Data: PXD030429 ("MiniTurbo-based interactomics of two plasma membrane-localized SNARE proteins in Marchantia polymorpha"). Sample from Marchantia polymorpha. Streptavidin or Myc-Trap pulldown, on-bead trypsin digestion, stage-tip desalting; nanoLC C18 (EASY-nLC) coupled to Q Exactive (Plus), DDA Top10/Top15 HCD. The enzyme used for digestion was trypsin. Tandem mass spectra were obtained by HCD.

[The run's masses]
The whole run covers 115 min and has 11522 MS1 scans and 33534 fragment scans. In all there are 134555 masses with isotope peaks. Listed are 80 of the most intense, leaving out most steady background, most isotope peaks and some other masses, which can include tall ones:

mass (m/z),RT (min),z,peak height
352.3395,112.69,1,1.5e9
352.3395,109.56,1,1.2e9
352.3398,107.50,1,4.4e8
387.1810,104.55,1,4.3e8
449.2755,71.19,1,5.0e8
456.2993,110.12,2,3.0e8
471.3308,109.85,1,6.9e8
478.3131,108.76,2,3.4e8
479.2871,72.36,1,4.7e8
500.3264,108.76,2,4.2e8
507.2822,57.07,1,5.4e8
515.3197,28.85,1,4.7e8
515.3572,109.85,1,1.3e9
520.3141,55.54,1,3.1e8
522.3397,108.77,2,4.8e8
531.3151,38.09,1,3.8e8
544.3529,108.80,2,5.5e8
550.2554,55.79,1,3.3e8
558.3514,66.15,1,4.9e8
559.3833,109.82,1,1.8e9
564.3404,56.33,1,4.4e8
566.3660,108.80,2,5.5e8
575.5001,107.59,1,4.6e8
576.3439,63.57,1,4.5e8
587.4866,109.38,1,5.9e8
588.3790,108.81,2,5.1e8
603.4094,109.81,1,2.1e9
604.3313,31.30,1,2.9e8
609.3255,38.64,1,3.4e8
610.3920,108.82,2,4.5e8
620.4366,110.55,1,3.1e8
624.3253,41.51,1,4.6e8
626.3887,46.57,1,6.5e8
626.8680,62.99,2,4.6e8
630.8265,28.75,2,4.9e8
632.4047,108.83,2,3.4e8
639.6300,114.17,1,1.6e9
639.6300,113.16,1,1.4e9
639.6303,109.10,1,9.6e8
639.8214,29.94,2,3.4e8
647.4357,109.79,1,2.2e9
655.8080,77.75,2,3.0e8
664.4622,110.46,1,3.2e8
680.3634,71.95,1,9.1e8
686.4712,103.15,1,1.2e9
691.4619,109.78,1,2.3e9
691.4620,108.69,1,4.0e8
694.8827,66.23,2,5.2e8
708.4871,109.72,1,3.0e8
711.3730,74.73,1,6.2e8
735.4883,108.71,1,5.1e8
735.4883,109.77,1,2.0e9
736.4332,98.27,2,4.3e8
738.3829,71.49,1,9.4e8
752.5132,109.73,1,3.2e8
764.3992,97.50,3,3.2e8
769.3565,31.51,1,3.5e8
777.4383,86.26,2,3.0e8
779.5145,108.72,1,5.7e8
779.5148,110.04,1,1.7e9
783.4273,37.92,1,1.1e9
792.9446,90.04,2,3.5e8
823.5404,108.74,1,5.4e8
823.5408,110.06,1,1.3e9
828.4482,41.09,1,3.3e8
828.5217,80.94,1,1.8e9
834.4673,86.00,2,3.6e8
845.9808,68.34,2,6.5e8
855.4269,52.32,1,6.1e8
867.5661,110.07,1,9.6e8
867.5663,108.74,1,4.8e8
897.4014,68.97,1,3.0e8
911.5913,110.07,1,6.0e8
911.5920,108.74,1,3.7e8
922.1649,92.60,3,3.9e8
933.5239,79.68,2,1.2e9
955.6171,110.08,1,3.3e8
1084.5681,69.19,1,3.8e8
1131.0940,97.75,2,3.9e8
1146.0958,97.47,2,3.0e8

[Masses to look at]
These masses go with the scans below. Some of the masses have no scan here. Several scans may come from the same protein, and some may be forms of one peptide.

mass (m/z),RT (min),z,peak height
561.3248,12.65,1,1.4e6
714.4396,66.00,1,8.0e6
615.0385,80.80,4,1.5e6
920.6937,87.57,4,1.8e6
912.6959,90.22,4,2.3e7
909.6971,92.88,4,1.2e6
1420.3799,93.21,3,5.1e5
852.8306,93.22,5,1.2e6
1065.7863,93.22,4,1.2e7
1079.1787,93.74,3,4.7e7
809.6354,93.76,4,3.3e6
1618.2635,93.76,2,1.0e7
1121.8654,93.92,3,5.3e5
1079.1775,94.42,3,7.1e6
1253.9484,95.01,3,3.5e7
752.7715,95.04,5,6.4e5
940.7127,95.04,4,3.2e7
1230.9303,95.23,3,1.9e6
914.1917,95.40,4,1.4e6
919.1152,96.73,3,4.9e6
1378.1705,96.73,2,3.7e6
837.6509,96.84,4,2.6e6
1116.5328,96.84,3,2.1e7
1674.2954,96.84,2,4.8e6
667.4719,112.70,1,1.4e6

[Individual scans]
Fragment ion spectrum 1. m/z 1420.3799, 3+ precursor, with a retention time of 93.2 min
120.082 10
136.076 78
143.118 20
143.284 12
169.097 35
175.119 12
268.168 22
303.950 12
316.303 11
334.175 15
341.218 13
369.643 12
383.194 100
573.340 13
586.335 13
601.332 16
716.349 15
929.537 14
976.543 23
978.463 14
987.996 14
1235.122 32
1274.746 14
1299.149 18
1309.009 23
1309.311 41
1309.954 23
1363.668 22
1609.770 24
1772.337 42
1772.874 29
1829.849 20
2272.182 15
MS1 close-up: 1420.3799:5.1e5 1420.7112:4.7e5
What each peak is:
136.076 immonium Y
143.118 a2
175.119 y1
334.175 b3
383.194 int. PAVD
573.340 a6
601.332 b6
716.349 b7
929.537 y8
978.463 y17-H2O^2
1235.122 y21^2
1299.149 y22^2
Putative peptide: GIYPAVDPLDSTSTMLQPWIVGEEHYETAQGVKQTLQR at M+1, about even, 55%
Protein: ATP synthase subunit beta, chloroplastic (atpB, P06284), if the peptide is right

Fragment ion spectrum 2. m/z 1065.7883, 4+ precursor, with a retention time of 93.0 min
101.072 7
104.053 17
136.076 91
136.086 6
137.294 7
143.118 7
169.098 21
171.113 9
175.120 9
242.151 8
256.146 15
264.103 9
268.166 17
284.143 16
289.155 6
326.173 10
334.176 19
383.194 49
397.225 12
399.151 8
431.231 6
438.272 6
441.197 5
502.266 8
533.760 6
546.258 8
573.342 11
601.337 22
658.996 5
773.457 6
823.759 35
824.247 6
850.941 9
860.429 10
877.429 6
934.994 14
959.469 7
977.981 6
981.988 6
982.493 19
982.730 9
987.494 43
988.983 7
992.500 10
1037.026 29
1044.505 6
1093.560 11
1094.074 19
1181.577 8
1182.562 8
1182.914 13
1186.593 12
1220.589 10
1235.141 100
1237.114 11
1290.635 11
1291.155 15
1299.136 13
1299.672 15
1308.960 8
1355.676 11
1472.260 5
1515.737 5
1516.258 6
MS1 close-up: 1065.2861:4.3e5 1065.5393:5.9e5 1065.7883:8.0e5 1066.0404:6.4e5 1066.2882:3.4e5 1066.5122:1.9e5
What each peak is:
101.072 immonium Q
104.053 immonium M
136.076 immonium Y
143.118 a2
169.098 int. PA
171.113 b2
175.120 y1
242.151 int. LQ
268.166 int. PAV
326.173 int. DPL
334.176 b3
383.194 int. PAVD
397.225 int. PWI
431.231 b4
441.197 int. DPLD
502.266 b5
573.342 a6
601.337 b6
773.457 y6
823.759 y21^3
981.988 y35^4
987.494 y17^2
1037.026 y18^2
1093.560 y19^2
1181.577 y31^3
1186.593 y20^2
1235.141 y21^2
1290.635 y22-NH3^2
1299.136 y22^2
1355.676 y23^2
Putative peptide: GIYPAVDPLDSTSTMLQPWIVGEEHYETAQGVKQTLQR at M+2, highly likely, 85%
Protein: ATP synthase subunit beta, chloroplastic (atpB, P06284)

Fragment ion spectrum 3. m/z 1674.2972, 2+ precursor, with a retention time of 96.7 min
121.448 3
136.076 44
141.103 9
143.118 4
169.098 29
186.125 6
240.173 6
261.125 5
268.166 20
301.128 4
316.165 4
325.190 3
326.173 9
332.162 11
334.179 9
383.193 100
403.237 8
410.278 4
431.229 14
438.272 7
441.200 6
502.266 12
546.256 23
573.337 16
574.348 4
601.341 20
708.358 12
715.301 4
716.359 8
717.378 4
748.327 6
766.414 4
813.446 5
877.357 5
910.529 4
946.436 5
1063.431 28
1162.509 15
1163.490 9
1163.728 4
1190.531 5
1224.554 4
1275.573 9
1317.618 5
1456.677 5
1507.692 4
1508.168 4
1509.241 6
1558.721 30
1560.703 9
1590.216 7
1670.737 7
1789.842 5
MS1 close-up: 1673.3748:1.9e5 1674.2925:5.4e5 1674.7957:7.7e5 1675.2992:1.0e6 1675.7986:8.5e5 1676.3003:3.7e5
What each peak is:
136.076 immonium Y
143.118 a2
268.166 int. PAV
316.165 b3-H2O
326.173 int. DPL
332.162 int. YPA
334.179 b3
383.193 int. PAVD
403.237 a4
431.229 b4
441.200 int. DPLD
502.266 b5
573.337 a6
601.341 b6
716.359 b7
748.327 y6
877.357 y7
1063.431 y9
1162.509 y10
1275.573 y11
1507.692 y27^2
1558.721 y13
1789.842 b17
Putative peptide: GIYPAVDPLDSTSTMLQPWIVGEEHYETAQ, highly likely, 90%
Protein: ATP synthase subunit beta, chloroplastic (atpB, P06284)

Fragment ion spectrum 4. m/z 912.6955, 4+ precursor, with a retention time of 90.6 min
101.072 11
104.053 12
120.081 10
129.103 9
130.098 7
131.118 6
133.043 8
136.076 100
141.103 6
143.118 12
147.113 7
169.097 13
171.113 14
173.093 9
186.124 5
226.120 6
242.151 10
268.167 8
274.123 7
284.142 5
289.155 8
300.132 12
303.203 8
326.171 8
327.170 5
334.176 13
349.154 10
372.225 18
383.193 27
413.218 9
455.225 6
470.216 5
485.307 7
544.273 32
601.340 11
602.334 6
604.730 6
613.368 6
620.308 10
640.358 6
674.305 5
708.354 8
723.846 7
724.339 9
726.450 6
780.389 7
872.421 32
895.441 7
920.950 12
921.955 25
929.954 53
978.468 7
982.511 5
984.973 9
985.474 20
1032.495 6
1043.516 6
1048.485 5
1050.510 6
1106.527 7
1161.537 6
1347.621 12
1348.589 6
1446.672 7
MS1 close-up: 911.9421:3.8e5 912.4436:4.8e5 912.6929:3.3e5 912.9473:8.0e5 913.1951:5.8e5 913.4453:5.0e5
What each peak is:
101.072 immonium Q
104.053 immonium M
129.103 y1-H2O
136.076 immonium Y
143.118 a2
147.113 y1
171.113 b2
268.167 int. PAV
303.203 y3
326.171 int. DPL
334.176 b3
383.193 int. PAVD
413.218 b4-H2O
601.340 b6
674.305 y12^2
723.846 y13^2
780.389 y14^2
895.441 y8
921.955 y16^2
1032.495 y9
1161.537 y10
1347.621 y12
1446.672 y13
Putative peptide: GIYPAVDPLDSTSTM[Oxidation]LQPWIVGEEHYETAQGVK, more likely than not, 80% / GIYPAVDPLDSTSTMLQPW[Oxidation]IVGEEHYETAQGVK, less likely, 10%
These differ only in where the modification sits.
Protein: ATP synthase subunit beta, chloroplastic (atpB, P06284)

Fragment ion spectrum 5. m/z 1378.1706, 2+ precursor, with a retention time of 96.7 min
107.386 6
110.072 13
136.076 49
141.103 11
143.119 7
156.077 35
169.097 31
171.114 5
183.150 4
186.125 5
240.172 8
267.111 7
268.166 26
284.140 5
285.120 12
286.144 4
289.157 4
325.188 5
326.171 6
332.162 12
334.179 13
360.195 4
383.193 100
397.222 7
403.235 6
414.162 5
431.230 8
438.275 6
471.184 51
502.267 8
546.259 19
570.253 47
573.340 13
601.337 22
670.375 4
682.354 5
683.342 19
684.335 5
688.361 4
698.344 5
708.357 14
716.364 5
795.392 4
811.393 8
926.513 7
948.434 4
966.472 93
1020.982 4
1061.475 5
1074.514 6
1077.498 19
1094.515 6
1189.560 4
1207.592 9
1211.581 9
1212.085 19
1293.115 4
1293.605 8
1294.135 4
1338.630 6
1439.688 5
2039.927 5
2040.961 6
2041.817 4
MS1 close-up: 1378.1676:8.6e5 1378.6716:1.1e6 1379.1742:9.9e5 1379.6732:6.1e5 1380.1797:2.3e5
Against scan 3, the neutral mass is about 592.25 Da lighter. Recurring here: that scan's b3, b4, b5, b6 and b7. Shifted by that mass, divided by the ion's charge: that scan's y6 to 156.077 (y1 here), y9 to 471.184 (y4 here), y10 to 570.253 (y5 here), y13 to 966.472 (y8 here), y27^2 to 1211.581 (y22^2 here).
What each peak is:
110.072 immonium H
136.076 immonium Y
141.103 int. PA-CO
143.119 a2
156.077 y1
169.097 int. PA
171.114 b2
267.111 y2-H2O
268.166 int. PAV
284.140 int. PW
285.120 y2
326.171 int. DPL
332.162 int. YPA
334.179 b3
383.193 int. PAVD
397.222 int. PWI
403.235 a4
414.162 y3
431.230 b4
471.184 y4
502.267 b5
570.253 y5
573.340 a6
601.337 b6
682.354 int. PWIVGE
683.342 y6
698.344 b7-H2O
716.364 b7
795.392 b8-H2O
926.513 b9
966.472 y8
1077.498 y9-NH3
1094.515 y9
1207.592 y10
1211.581 y22^2
1212.085 y22^2 iso1
1293.115 y23^2
1338.630 y11
1439.688 y12
Putative peptide: GIYPAVDPLDSTSTMLQPWIVGEEH, almost certain, 99%
Protein: ATP synthase subunit beta, chloroplastic (atpB, P06284)

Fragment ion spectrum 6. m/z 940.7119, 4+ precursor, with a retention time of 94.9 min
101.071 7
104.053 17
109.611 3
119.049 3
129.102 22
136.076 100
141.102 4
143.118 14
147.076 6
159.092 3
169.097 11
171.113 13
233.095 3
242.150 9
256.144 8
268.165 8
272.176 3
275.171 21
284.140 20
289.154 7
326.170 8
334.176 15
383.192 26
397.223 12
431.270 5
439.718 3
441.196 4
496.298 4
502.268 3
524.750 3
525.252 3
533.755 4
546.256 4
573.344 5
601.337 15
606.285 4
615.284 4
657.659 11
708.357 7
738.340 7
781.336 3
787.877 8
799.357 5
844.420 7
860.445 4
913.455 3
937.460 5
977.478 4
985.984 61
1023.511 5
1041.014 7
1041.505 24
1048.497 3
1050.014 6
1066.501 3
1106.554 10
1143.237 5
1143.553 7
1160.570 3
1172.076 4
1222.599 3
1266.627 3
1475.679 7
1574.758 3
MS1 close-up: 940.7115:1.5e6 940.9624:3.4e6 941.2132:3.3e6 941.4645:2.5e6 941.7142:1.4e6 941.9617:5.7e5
Relative to scan 3, this peptide measures about 412.24 Da heavier. Shared peaks include that scan's b3, b5 and b6. Moved by the same mass: scan 3's y6 to 1160.570 (y10 here), y9 to 1475.679 (y13 here), y10 to 1574.758 (y14 here).
What each peak is:
101.071 immonium Q
104.053 immonium M
136.076 immonium Y
141.102 int. PA-CO
143.118 a2
147.076 y1
159.092 immonium W
169.097 int. PA
171.113 b2
233.095 int. TM
242.150 int. LQ
256.144 int. PW-CO
268.165 int. PAV
275.171 y2
284.140 int. PW
326.170 int. DPL
334.176 b3
383.192 int. PAVD
397.223 int. PWI
441.196 int. DPLD
502.268 b5
573.344 a6
601.337 b6
657.659 y17^3
738.340 y13^2
787.877 y14^2
844.420 y15^2
860.445 y8
937.460 y16^2
977.478 y17-NH3^2
985.984 y17^2
1023.511 y9
1041.014 y18-H2O^2
1050.014 y18^2
1106.554 y19^2
1143.553 y10-NH3
1160.570 y10
1172.076 y20^2
1222.599 y21^2
1475.679 y13
1574.758 y14
Putative peptide: GIYPAVDPLDSTSTMLQPWIVGEEHYETAQGVKQ, almost certain, 99%
Protein: ATP synthase subunit beta, chloroplastic (atpB, P06284)

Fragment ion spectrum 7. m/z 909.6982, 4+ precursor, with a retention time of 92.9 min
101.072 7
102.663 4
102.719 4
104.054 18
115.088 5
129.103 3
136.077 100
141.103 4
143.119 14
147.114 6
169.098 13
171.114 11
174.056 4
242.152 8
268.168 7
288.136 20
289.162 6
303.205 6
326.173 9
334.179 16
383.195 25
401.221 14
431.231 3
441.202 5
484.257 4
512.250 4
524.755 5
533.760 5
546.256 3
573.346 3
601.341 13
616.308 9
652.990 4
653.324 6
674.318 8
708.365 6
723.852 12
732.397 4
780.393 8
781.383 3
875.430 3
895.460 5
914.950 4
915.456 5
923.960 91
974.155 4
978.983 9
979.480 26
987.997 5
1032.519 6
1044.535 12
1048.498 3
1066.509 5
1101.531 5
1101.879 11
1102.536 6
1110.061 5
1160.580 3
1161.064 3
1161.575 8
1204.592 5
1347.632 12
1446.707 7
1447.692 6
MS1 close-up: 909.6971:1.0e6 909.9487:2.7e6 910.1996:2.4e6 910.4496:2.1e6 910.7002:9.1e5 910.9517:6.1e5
Compared with scan 6, the neutral mass is about 124.05 Da lighter. Recurring here: that scan's b2, b3 and b6. Shifted by that mass, divided by the ion's charge: that scan's y16^2 to 875.430 (y15^2 here), y17^2 to 923.960 (y16^2 here), y17^3 to 616.308 (y16^3 here), y18^2 to 987.997 (y17^2 here), y19^2 to 1044.535 (y18^2 here).
What each peak is:
101.072 immonium Q
104.054 immonium M
129.103 y1-H2O
136.077 immonium Y
141.103 int. PA-CO
143.119 a2
147.114 y1
169.098 int. PA
171.114 b2
242.152 int. LQ
268.168 int. PAV
288.136 int. PW[Trp->Kynurenin]
303.205 y3
326.173 int. DPL
334.179 b3
383.195 int. PAVD
401.221 int. PW[Trp->Kynurenin]I
431.231 b4
441.202 int. DPLD
484.257 b5-H2O
573.346 a6
601.341 b6
616.308 y16^3
674.318 y12^2
723.852 y13^2
732.397 y7
780.393 y14^2
875.430 y15^2
895.460 y8
914.950 y16-H2O^2
915.456 y16-NH3^2
923.960 y16^2
974.155 y26^3
978.983 y17-H2O^2
979.480 y17-NH3^2
987.997 y17^2
1032.519 y9
1044.535 y18^2
1101.531 y30^3
1110.061 y19^2
1160.580 y20^2
1161.575 y10
1347.632 y12
1446.707 y13
Putative peptide: GIYPAVDPLDSTSTMLQPW[Trp->Kynurenin]IVGEEHYETAQGVK, highly likely, 90%
Protein: ATP synthase subunit beta, chloroplastic (atpB, P06284)

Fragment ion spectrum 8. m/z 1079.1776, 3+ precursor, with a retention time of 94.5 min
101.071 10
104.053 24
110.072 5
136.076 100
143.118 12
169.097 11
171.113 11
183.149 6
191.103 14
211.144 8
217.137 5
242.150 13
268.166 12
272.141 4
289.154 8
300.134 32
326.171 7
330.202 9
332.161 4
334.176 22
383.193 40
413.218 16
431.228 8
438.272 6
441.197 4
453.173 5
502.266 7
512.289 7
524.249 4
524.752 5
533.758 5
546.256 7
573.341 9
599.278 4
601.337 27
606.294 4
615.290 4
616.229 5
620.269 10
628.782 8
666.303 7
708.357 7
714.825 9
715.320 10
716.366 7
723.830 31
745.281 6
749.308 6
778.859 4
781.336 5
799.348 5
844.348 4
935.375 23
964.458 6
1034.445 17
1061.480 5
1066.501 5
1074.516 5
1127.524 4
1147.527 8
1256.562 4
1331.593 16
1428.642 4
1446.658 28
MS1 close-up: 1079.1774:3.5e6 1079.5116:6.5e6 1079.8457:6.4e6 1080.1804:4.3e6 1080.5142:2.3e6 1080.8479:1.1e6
Relative to scan 3, this peptide measures about 112.07 Da lighter. The peaks in common include scan 3's b3, b4, b5, b6 and b7. Shifted by that mass: that scan's y13 to 1446.658 (y12 here).
What each peak is:
101.071 immonium Q
104.053 immonium M
110.072 immonium H
136.076 immonium Y
143.118 a2
169.097 int. PA
171.113 b2
183.149 int. PL-CO
191.103 y2
211.144 int. PL
242.150 int. LQ
268.166 int. PAV
272.141 int. PW[Oxidation]-CO
300.134 int. PW[Oxidation]
326.171 int. DPL
332.161 int. YPA
334.176 b3
383.193 int. PAVD
413.218 b4-H2O
431.228 b4
441.197 int. DPLD
453.173 int. GEEH
502.266 b5
512.289 int. PW[Oxidation]IV
573.341 a6
601.337 b6
620.269 y5
666.303 y11-H2O^2
714.825 y12-H2O^2
716.366 b7
723.830 y12^2
749.308 y6
778.859 y13-H2O^2
935.375 y8
1034.445 y9
1147.527 y10
1331.593 y11-H2O
1428.642 y12-H2O
1446.658 y12
Putative peptide: GIYPAVDPLDSTSTMLQPW[Oxidation]IVGEEHYETA, more likely than not, 80% / GIYPAVDPLDSTSTMLQP[Oxidation]WIVGEEHYETA, less likely, 5%
These differ only in where the modification sits.
Protein: ATP synthase subunit beta, chloroplastic (atpB, P06284)

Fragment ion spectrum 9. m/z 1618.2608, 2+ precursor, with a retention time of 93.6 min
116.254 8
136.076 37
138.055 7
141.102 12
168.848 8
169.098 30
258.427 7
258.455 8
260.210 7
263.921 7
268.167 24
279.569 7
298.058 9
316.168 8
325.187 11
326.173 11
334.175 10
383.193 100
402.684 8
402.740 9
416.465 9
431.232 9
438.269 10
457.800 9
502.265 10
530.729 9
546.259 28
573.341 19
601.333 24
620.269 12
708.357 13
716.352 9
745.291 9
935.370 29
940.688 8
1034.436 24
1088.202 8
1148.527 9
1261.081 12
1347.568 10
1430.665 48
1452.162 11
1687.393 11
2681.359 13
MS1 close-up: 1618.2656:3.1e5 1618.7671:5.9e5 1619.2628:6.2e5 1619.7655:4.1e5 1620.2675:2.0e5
Relative to scan 3, the neutral mass is about 112.07 Da lighter. Shared peaks include scan 3's b3, b4, b5, b6 and b7.
What each peak is:
136.076 immonium Y
268.167 int. PAV
316.168 b3-H2O
326.173 int. DPL
334.175 b3
383.193 int. PAVD
431.232 b4
502.265 b5
573.341 a6
601.333 b6
620.269 y5
716.352 b7
935.370 y8
1034.436 y9
1430.665 y12
Putative peptide: GIYPAVDPLDSTSTM[Oxidation]LQPWIVGEEHYETA, highly likely, 90%
Protein: ATP synthase subunit beta, chloroplastic (atpB, P06284)

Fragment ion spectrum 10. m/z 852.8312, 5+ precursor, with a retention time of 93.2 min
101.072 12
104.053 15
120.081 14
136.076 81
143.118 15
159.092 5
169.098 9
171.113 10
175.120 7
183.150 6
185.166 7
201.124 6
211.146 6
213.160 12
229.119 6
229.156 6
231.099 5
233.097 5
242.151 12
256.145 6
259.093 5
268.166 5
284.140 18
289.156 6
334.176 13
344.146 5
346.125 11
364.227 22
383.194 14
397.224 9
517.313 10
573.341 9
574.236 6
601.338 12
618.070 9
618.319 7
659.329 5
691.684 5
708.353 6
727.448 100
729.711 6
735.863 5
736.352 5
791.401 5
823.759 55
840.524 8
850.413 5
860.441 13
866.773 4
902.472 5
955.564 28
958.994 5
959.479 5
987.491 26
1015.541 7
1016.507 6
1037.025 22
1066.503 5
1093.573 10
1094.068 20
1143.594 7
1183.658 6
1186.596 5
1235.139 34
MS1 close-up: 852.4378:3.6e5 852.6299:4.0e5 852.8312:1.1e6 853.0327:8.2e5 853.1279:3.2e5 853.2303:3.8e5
What each peak is:
101.072 immonium Q
104.053 immonium M
136.076 immonium Y
143.118 a2
159.092 immonium W
169.098 int. PA
171.113 b2
175.120 y1
183.150 int. PL-CO
185.166 int. IV-CO
201.124 int. LD-CO
211.146 int. PL
213.160 int. IV
229.119 int. LD
231.099 int. ET
233.097 int. TM
242.151 int. LQ
256.145 int. PW-CO
259.093 int. EE
268.166 int. PAV
284.140 int. PW
334.176 b3
383.194 int. PAVD
397.224 int. PWI
517.313 y4
573.341 a6
601.338 b6
691.684 y18^3
791.401 y20^3
823.759 y21^3
958.994 y16^2
987.491 y17^2
1037.025 y18^2
1093.573 y19^2
1094.068 y19^2 iso1
1186.596 y20^2
1235.139 y21^2
Putative peptide: GIYPAVDPLDSTSTMLQPWIVGEEHYETAQGVKQTLQR at M+2, highly likely, 90%
Protein: ATP synthase subunit beta, chloroplastic (atpB, P06284)

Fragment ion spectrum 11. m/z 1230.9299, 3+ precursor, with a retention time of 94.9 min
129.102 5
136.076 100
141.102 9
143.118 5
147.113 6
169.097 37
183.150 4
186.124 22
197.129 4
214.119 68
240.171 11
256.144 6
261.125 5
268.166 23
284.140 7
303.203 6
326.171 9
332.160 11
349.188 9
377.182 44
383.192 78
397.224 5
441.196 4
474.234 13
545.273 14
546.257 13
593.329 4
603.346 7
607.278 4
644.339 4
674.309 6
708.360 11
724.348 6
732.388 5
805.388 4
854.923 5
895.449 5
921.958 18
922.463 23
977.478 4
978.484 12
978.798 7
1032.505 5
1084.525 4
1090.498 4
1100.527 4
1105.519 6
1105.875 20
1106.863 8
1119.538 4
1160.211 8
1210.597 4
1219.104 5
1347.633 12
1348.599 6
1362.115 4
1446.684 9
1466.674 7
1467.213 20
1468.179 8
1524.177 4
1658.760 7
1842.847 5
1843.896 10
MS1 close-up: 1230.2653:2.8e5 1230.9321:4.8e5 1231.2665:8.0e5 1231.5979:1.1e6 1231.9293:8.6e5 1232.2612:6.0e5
What each peak is:
129.102 y1-H2O
136.076 immonium Y
141.102 int. PA-CO
147.113 y1
169.097 int. PA
186.124 a2
214.119 b2
256.144 int. PW-CO
261.125 int. YP
268.166 int. PAV
284.140 int. PW
303.203 y3
326.171 int. DPL
332.160 int. YPA
349.188 a3
377.182 b3
383.192 int. PAVD
397.224 int. PWI
441.196 int. DPLD
474.234 b4
545.273 b5
593.329 int. PAVDPL
603.346 y6
644.339 b6
674.309 y12^2
732.388 y7
895.449 y8
921.958 y16^2
922.463 y16^2 iso1
977.478 y17-NH3^2
1032.505 y9
1084.525 b10
1347.633 y12
1446.684 y13
Putative peptide: [Carbamyl]-GIYPAVDPLDSTSTM[Oxidation]LQPWIVGEEHYETAQGVK, about even, 40%
Protein: ATP synthase subunit beta, chloroplastic (atpB, P06284), if the peptide is right

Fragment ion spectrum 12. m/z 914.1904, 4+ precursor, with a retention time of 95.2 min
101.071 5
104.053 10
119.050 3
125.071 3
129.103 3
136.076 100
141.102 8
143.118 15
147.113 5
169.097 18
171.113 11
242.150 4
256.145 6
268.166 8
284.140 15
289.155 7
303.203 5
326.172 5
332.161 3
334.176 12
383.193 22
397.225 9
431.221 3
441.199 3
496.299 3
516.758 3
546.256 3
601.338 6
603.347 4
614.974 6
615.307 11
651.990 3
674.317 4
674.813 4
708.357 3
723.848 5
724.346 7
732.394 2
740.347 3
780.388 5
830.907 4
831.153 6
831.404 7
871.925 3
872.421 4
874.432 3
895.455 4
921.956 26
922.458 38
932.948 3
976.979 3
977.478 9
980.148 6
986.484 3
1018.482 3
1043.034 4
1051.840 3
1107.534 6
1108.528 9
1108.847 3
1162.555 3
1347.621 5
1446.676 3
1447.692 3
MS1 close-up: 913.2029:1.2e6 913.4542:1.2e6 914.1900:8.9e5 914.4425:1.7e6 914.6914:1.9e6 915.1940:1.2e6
What each peak is:
101.071 immonium Q
104.053 immonium M
129.103 y1-H2O
136.076 immonium Y
141.102 int. PA-CO
143.118 a2
147.113 y1
169.097 int. PA
171.113 b2
242.150 int. LQ
256.145 int. PW-CO
268.166 int. PAV
284.140 int. PW
303.203 y3
326.172 int. DPL
332.161 int. YPA
334.176 b3
383.193 int. PAVD
397.225 int. PWI
516.758 y9^2
601.338 b6
603.347 y6
614.974 y16^3
615.307 y16^3 iso1
674.317 y12^2
674.813 y12^2 iso1
723.848 y13^2
724.346 y13^2 iso1
732.394 y7
780.388 y14^2
830.907 y30^4
831.153 y30^4 iso1
831.404 y30^4 iso2
895.455 y8
921.956 y16^2
922.458 y16^2 iso1
976.979 y17-H2O^2
977.478 y17-NH3^2
1018.482 y27^3
1107.534 y30^3
1347.621 y12
1446.676 y13
1447.692 y13 iso1
Putative peptide: GIYPAVDPLDSTSTMLQPWIVGEEHYETAQGVK with a sodium ion in place of a proton (+21.982 Da); the site is not settled, about even, 40%
Protein: ATP synthase subunit beta, chloroplastic (atpB, P06284), if the peptide is right

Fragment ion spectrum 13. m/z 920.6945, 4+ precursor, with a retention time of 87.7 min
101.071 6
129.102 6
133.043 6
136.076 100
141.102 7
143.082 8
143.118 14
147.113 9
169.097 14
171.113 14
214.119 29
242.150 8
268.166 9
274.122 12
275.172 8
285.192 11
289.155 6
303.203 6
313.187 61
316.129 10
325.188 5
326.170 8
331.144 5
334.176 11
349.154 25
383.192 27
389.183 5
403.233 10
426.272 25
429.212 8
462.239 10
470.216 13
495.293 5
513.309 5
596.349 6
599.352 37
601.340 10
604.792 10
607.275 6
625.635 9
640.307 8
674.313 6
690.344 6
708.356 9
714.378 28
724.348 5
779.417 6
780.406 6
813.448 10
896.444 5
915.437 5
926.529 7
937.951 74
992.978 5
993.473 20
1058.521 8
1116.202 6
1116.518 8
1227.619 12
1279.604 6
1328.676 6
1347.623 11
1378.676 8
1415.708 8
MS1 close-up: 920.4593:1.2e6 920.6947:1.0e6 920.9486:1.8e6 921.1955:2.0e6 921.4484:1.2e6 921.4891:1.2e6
What each peak is:
101.071 immonium Q
129.102 y1-H2O
136.076 immonium Y
143.118 a2
147.113 y1
171.113 b2
268.166 int. PAV
285.192 y3-H2O
303.203 y3
326.170 int. DPL
334.176 b3
383.192 int. PAVD
389.183 int. M[Oxidation]LQ
429.212 int. PW[Dioxidation]I
601.340 b6
625.635 y16^3
674.313 y12^2
714.378 y7-H2O
937.951 y16^2
992.978 y17-H2O^2
993.473 y17-NH3^2
1058.521 y18^2
1116.202 y30^3
1347.623 y12
Putative peptide: GIYPAVDPLDSTSTM[Oxidation]LQPW[Dioxidation]IVGEEHYETAQGVK, less likely, 35%
Protein: ATP synthase subunit beta, chloroplastic (atpB, P06284), if the peptide is right

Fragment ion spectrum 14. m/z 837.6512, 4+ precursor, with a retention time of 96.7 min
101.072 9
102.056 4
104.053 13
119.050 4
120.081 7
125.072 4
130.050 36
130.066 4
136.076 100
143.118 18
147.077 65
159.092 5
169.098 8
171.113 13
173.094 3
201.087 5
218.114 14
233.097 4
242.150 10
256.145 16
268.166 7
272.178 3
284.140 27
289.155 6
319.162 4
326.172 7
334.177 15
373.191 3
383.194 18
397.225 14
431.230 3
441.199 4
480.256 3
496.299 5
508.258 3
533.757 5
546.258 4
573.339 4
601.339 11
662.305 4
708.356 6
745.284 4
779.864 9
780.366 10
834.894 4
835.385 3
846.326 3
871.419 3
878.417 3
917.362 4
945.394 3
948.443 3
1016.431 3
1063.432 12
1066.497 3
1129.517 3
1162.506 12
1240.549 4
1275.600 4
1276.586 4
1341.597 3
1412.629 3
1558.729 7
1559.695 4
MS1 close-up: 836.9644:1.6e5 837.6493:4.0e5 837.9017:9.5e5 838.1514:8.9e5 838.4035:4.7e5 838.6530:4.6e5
Same neutral mass as scan 3, in a different charge state and at about the same time. Recurring here: that scan's b3, b4, b6, y9, y10, y11 and y13.
What each peak is:
101.072 immonium Q
102.056 immonium E
104.053 immonium M
130.050 y1-NH3
136.076 immonium Y
143.118 a2
147.077 y1
159.092 immonium W
169.098 int. PA
171.113 b2
173.094 int. TA
201.087 y2-NH3
218.114 y2
233.097 int. TM
242.150 int. LQ
256.145 int. PW-CO
268.166 int. PAV
284.140 int. PW
319.162 y3
326.172 int. DPL
334.177 b3
373.191 int. MLQ
383.194 int. PAVD
397.225 int. PWI
431.230 b4
441.199 int. DPLD
573.339 a6
601.339 b6
779.864 y13^2
780.366 y13^2 iso1
834.894 y14-H2O^2
835.385 y14-NH3^2
1063.432 y9
1162.506 y10
1275.600 y11
1558.729 y13
Putative peptide: GIYPAVDPLDSTSTMLQPWIVGEEHYETAQ, highly likely, 90%
Protein: ATP synthase subunit beta, chloroplastic (atpB, P06284)

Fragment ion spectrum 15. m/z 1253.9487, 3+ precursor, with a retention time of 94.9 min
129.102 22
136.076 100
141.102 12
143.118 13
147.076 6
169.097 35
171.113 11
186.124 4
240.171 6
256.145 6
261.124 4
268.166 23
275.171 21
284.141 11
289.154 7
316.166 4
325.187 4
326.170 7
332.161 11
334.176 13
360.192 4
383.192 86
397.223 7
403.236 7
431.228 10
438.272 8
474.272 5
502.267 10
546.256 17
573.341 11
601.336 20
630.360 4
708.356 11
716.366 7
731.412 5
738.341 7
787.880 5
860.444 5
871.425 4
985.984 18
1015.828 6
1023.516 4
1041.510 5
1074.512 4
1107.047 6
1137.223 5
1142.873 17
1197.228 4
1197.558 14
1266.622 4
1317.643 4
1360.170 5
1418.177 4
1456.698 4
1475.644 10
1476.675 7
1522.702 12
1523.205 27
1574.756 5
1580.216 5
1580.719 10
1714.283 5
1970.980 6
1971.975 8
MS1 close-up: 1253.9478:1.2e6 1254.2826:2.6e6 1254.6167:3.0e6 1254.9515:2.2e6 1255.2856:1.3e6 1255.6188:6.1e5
Same neutral mass as scan 6, at another charge and at about the same time. The peaks in common include scan 6's y1, y2, y8, y9, y13^2, y14, y14^2 and y17^2.
What each peak is:
136.076 immonium Y
143.118 a2
147.076 y1
171.113 b2
268.166 int. PAV
275.171 y2
316.166 b3-H2O
326.170 int. DPL
332.161 int. YPA
334.176 b3
383.192 int. PAVD
397.223 int. PWI
403.236 a4
431.228 b4
474.272 a5
502.267 b5
573.341 a6
601.336 b6
630.360 y6
716.366 b7
731.412 y7
738.341 y13^2
787.880 y14^2
860.444 y8
985.984 y17^2
1023.516 y9
1041.510 b10
1360.170 y24^2
1574.756 y14
1970.980 y17
1971.975 y17 iso1
Putative peptide: GIYPAVDPLDSTSTMLQPWIVGEEHYETAQGVKQ, highly likely, 90%
Protein: ATP synthase subunit beta, chloroplastic (atpB, P06284)

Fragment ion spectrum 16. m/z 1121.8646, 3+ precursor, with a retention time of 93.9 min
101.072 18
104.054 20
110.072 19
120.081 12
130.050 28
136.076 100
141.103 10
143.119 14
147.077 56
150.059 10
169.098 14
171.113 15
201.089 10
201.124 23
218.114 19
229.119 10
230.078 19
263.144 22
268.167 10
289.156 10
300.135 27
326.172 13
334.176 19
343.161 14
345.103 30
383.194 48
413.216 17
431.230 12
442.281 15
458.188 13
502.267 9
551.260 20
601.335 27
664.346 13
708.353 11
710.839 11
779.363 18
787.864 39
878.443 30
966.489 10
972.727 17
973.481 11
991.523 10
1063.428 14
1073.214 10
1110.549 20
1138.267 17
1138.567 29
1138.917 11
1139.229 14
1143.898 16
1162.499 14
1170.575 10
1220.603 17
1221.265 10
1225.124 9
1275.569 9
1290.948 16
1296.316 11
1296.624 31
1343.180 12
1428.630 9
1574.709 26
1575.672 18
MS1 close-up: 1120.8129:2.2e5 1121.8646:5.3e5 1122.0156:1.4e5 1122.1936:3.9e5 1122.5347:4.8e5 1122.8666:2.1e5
Compared with scan 3, this peptide measures about 15.99 Da heavier. Shared peaks include that scan's b3, b4, b5, b6, y9, y10 and y11. Moved by the same mass: that scan's y13 to 1574.709.
What each peak is:
101.072 immonium Q
104.054 immonium M
110.072 immonium H
130.050 y1-NH3
136.076 immonium Y
141.103 int. PA-CO
143.119 a2
147.077 y1
169.098 int. PA
171.113 b2
201.089 y2-NH3
201.124 int. LD-CO
218.114 y2
229.119 int. LD
268.167 int. PAV
300.135 int. PW[Oxidation]
326.172 int. DPL
334.176 b3
383.194 int. PAVD
413.216 b4-H2O
431.230 b4
502.267 b5
601.335 b6
787.864 y13^2
1063.428 y9
1110.549 b11-H2O
1162.499 y10
1275.569 y11
1574.709 y13
Putative peptide: GIYPAVDPLDSTSTMLQPW[Oxidation]IVGEEHYETAQ, more likely than not, 70% / GIYPAVDPLDSTSTM[Oxidation]LQPWIVGEEHYETAQ, less likely, 10% / GIYPAVDPLDSTSTMLQP[Oxidation]WIVGEEHYETAQ, less likely, 5%
These differ only in where the modification sits.
Protein: ATP synthase subunit beta, chloroplastic (atpB, P06284)

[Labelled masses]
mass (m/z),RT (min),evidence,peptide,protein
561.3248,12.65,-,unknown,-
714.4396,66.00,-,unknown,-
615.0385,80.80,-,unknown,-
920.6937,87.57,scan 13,GIYPAVDPLDSTSTM[Oxidation]LQPW[Dioxidation]IVGEEHYETAQGVK (only a guess),"atpB, if the peptide is right"
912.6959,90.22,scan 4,GIYPAVDPLDSTSTM[Oxidation]LQPWIVGEEHYETAQGVK (site uncertain),atpB
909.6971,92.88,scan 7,GIYPAVDPLDSTSTMLQPW[Trp->Kynurenin]IVGEEHYETAQGVK,atpB
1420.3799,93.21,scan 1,GIYPAVDPLDSTSTMLQPWIVGEEHYETAQGVKQTLQR at M+1 (uncertain),"atpB, if the peptide is right"
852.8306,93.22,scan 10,GIYPAVDPLDSTSTMLQPWIVGEEHYETAQGVKQTLQR at M+2,atpB
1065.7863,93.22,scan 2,GIYPAVDPLDSTSTMLQPWIVGEEHYETAQGVKQTLQR at M+2,atpB
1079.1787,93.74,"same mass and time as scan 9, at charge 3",GIYPAVDPLDSTSTM[Oxidation]LQPWIVGEEHYETA,atpB
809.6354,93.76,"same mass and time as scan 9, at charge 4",GIYPAVDPLDSTSTM[Oxidation]LQPWIVGEEHYETA,atpB
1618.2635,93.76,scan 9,GIYPAVDPLDSTSTM[Oxidation]LQPWIVGEEHYETA,atpB
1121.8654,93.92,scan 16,GIYPAVDPLDSTSTMLQPW[Oxidation]IVGEEHYETAQ (site uncertain),atpB
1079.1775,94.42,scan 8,GIYPAVDPLDSTSTMLQPW[Oxidation]IVGEEHYETA (site uncertain),atpB
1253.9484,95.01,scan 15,GIYPAVDPLDSTSTMLQPWIVGEEHYETAQGVKQ,atpB
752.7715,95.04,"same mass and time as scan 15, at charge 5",GIYPAVDPLDSTSTMLQPWIVGEEHYETAQGVKQ,atpB
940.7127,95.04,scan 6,GIYPAVDPLDSTSTMLQPWIVGEEHYETAQGVKQ,atpB
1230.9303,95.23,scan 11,[Carbamyl]-GIYPAVDPLDSTSTM[Oxidation]LQPWIVGEEHYETAQGVK (only a guess),"atpB, if the peptide is right"
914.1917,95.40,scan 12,GIYPAVDPLDSTSTMLQPWIVGEEHYETAQGVK + a sodium ion in place of a proton (+21.982 Da) (site open) (only a guess),"atpB, if the peptide is right"
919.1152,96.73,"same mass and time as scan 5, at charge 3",GIYPAVDPLDSTSTMLQPWIVGEEH,atpB
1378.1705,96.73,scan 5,GIYPAVDPLDSTSTMLQPWIVGEEH,atpB
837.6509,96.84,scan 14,GIYPAVDPLDSTSTMLQPWIVGEEHYETAQ,atpB
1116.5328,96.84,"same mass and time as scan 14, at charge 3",GIYPAVDPLDSTSTMLQPWIVGEEHYETAQ,atpB
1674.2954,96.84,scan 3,GIYPAVDPLDSTSTMLQPWIVGEEHYETAQ,atpB
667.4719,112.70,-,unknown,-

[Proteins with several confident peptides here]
- Scans 2, 3, 4, 5, 6, 7, 8, 9, 10, 14, 15 and 16: 6 peptides of ATP synthase subunit beta, chloroplastic (atpB, P06284). These scans cover residues 358-395 of its 492 residues. Scans 1, 11, 12 and 13 may belong here too.